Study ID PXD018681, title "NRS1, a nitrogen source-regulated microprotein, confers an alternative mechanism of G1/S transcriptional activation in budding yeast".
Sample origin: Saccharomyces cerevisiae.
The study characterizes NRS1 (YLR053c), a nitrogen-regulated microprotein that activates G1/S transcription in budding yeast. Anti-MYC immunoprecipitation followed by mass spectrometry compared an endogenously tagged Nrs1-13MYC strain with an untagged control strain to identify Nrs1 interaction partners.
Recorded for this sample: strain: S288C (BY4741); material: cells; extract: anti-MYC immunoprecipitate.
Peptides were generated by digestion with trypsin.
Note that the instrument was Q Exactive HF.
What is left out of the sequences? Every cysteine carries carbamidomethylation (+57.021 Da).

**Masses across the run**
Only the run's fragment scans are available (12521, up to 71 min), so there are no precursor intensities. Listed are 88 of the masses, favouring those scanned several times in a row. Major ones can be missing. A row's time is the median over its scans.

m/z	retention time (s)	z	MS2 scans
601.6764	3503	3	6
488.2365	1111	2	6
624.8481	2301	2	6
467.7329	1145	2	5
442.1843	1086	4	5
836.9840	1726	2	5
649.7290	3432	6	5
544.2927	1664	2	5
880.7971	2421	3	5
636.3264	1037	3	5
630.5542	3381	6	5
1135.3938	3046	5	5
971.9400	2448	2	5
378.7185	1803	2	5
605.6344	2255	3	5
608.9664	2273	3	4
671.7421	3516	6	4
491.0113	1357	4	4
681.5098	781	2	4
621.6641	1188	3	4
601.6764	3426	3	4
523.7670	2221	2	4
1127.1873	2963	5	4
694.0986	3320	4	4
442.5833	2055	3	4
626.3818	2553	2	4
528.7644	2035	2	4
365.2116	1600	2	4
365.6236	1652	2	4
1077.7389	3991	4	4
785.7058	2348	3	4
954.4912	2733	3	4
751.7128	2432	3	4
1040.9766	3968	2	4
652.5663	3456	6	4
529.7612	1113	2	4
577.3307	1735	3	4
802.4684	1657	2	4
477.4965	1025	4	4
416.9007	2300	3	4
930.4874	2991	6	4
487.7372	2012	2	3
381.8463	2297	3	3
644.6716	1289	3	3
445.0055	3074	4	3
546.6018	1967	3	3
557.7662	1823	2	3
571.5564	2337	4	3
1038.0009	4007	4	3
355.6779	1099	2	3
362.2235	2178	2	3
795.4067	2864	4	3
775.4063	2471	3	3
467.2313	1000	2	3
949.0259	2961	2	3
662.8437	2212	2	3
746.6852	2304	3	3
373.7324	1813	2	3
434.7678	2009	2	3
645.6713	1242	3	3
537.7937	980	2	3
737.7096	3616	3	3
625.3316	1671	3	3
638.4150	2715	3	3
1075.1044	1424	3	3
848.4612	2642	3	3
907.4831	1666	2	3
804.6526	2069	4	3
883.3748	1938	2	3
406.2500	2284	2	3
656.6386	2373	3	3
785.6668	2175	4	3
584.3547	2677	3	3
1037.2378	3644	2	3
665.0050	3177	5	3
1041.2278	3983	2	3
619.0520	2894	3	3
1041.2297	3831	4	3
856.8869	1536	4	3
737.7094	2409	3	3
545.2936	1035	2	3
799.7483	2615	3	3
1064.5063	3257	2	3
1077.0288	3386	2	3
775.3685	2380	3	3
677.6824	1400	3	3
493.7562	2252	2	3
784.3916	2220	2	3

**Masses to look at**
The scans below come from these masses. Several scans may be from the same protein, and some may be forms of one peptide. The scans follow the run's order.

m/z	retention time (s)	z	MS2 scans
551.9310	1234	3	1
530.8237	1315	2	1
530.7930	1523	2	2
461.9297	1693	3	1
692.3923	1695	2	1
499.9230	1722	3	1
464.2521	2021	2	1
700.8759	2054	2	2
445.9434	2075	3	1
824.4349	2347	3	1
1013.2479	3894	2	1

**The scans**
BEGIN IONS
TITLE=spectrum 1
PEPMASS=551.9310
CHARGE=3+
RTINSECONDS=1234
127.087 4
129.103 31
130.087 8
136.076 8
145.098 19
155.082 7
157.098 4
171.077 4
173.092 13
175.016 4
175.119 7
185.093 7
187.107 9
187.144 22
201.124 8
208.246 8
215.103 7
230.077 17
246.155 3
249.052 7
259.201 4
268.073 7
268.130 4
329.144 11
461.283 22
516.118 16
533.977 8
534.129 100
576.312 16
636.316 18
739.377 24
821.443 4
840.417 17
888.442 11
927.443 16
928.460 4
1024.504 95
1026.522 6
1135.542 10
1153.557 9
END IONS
Suggested sequence: ATNDVEPSTYDSKAR (confidence 99%)
Ions assigned:
175.119: y1
246.155: y2
461.283: y4
576.312: y5
739.377: y6
840.417: y7
927.443: y8
1024.504: y9
1153.557: y10
173.092: b2
1135.542: y10-H2O
155.082: b2-H2O
145.098: a2
157.098: internal PS-CO
185.093: internal PS
187.107: internal DV-CO
215.103: internal DV
230.077: internal ND
329.144: internal NDV
136.076: immonium Y

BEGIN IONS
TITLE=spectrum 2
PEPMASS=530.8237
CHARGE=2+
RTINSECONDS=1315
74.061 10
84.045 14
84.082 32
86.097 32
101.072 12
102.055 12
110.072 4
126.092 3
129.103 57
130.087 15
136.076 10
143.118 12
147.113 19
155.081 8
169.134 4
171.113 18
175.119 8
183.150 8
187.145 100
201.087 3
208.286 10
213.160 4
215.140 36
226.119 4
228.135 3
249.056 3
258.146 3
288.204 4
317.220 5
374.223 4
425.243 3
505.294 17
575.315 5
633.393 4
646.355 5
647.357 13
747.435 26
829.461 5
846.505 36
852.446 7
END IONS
Suggested sequence: TLVNKSTGLK (confidence 99%)
Ions assigned:
147.113: y1
317.220: y3
505.294: y5
633.393: y6
747.435: y7
374.223: y7++
846.505: y8
215.140: b2
129.103: y1-H2O
130.087: y1-NH3
74.061: a1
187.145: a2
143.118: internal GL-CO
171.113: internal GL
213.160: internal LV
84.082: immonium K-NH3
86.097: immonium L/I

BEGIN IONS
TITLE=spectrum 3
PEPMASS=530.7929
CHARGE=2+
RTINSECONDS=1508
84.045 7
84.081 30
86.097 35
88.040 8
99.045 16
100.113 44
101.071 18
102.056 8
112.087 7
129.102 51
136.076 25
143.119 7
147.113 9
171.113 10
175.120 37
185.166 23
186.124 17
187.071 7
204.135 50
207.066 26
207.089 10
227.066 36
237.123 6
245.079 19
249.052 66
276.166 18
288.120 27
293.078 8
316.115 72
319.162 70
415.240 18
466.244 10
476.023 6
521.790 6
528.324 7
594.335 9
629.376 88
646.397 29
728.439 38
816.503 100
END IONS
Suggested sequence: (ac)-SDAVTIRTR (confidence 99%)
Ions assigned:
175.120: y1
276.166: y2
646.397: y5
816.503: y7
245.079: b2
316.115: b3
415.240: y3-NH3
528.324: y4-NH3
629.376: y5-NH3
728.439: y6-NH3
227.066: b2-H2O
102.056: a1
288.120: a3
521.790: precursor-H2O++
143.119: internal AV-CO
171.113: internal AV
187.071: internal DA
86.097: immonium L/I
88.040: immonium D
112.087: immonium R-NH3

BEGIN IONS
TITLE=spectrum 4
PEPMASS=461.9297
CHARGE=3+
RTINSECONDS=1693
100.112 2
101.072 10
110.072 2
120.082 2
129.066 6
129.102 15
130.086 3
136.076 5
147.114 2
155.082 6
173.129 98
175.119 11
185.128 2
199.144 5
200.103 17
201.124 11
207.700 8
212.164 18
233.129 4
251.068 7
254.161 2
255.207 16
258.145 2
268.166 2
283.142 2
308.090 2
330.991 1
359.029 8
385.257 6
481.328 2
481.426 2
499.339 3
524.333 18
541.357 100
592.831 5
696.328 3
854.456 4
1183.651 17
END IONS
Suggested sequence: TVGAALTNDPRIR (confidence 85%)
Ions assigned:
175.119: y1
541.357: y4
1183.651: y11
201.124: b2
258.145: b3
524.333: y4-NH3
854.456: y7-NH3
173.129: a2
101.072: internal GA-CO
129.066: internal GA
185.128: internal AL
200.103: internal GAA
254.161: internal PR

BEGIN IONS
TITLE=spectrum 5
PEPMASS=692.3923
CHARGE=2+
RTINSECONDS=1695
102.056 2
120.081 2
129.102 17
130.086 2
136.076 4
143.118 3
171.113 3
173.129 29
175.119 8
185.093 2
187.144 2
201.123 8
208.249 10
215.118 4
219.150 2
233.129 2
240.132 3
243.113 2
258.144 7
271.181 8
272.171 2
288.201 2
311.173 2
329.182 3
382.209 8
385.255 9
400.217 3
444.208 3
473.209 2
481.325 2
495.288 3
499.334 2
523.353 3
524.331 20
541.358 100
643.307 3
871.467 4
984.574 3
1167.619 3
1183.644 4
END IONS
Same neutral mass as scan 4, at another charge and at about the same time. Shared peaks include that scan's b2, b3, y1, y4 and y11.
Suggested sequence: TVGAALTNDPRIR (confidence 99%)
Ions assigned:
175.119: y1
288.201: y2
541.358: y4
871.467: y7
984.574: y8
1183.644: y11
201.123: b2
258.144: b3
329.182: b4
400.217: b5
271.181: y2-NH3
524.331: y4-NH3
240.132: b3-H2O
311.173: b4-H2O
382.209: b5-H2O
495.288: b6-H2O
173.129: a2
444.208: internal LTND

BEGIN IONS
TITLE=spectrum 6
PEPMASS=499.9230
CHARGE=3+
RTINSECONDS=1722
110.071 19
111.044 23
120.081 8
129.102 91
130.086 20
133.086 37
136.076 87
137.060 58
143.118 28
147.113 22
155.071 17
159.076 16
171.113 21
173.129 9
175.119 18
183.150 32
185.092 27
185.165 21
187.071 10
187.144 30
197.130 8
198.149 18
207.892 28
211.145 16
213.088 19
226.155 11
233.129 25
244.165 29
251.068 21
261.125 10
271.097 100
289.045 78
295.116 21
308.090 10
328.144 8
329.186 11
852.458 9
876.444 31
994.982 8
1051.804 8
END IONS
Suggested sequence: no reliable match

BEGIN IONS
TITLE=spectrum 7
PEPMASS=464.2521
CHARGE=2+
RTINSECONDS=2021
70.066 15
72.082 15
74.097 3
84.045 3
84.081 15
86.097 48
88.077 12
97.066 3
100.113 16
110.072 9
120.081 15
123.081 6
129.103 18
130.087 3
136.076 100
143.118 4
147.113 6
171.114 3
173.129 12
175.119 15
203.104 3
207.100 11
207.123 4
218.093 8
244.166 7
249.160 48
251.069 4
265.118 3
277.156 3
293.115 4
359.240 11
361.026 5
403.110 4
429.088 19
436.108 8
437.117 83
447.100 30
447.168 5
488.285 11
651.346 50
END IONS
Suggested sequence: YLYEIAR (confidence 40%)
Ions assigned:
175.119: y1
359.240: y3
488.285: y4
651.346: y5
277.156: b2
249.160: a2
265.118: internal YE-CO
293.115: internal YE
84.045: immonium E-H2O
86.097: immonium L/I
136.076: immonium Y

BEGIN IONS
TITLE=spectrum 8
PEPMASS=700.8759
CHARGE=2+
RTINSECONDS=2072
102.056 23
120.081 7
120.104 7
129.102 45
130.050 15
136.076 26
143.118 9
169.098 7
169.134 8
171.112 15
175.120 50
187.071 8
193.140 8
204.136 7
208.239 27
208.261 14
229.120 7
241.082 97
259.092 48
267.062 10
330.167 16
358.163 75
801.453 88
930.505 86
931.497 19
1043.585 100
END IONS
Suggested sequence: (ac)-SEVIEGNVKIDR (confidence 99%)
Ions assigned:
175.120: y1
801.453: y7
930.505: y8
1043.585: y9
130.050: b1
259.092: b2
358.163: b3
241.082: b2-H2O
102.056: a1
330.167: a3
187.071: internal EG
229.120: internal EV

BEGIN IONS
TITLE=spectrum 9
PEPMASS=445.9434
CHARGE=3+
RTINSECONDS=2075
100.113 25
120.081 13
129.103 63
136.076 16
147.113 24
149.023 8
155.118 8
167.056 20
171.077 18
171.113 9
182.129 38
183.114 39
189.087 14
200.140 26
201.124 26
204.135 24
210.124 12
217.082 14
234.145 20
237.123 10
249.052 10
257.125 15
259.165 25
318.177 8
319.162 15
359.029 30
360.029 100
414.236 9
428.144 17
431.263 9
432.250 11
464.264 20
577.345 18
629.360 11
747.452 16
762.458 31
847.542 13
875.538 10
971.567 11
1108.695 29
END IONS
Suggested sequence: QVPRLLGPQLSK (confidence 90%)
Ions assigned:
147.113: y1
234.145: y2
629.360: y6
1108.695: y10
431.263: b8++
129.103: y1-H2O
210.124: b2-H2O
464.264: b4-NH3
577.345: b5-NH3
747.452: b7-NH3
971.567: b9-H2O
200.140: a2

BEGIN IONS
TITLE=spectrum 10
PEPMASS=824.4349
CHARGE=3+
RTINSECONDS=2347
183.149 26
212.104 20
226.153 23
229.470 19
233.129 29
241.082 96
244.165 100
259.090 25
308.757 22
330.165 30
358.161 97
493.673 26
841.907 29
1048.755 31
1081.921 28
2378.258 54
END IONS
Suggested sequence: (ac)-SEVIEGNVKIDRISPGDGATFPK (confidence 60%)
Ions assigned:
244.165: y2
259.090: b2
358.161: b3
226.153: y2-H2O
241.082: b2-H2O
330.165: a3

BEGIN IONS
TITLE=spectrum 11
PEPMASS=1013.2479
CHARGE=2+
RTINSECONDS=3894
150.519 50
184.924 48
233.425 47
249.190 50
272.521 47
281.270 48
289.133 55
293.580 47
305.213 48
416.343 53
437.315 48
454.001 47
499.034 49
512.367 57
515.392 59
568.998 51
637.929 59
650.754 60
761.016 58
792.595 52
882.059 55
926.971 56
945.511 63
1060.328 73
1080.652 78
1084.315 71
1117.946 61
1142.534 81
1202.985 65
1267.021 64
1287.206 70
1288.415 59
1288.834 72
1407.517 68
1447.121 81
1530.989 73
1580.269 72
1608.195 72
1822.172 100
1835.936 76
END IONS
Suggested sequence: no reliable match

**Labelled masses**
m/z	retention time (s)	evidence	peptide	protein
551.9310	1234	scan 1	ATNDVEPSTYDSKAR	ASN1
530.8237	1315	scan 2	TLVNKSTGLK	RPS1B (or a close relative)
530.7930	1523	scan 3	(ac)-SDAVTIRTR	RPS24A
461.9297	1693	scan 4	TVGAALTNDPRIR	ALD6
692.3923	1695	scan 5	TVGAALTNDPRIR	ALD6
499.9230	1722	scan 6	unassigned	-
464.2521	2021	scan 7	YLYEIAR (only a guess)	ALB of Bos taurus, a contaminant, if the peptide is right
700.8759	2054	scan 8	(ac)-SEVIEGNVKIDR	FPR1
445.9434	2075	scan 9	QVPRLLGPQLSK	RPL1A
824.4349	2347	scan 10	(ac)-SEVIEGNVKIDRISPGDGATFPK (uncertain)	FPR1, if the peptide is right
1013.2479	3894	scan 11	unassigned	-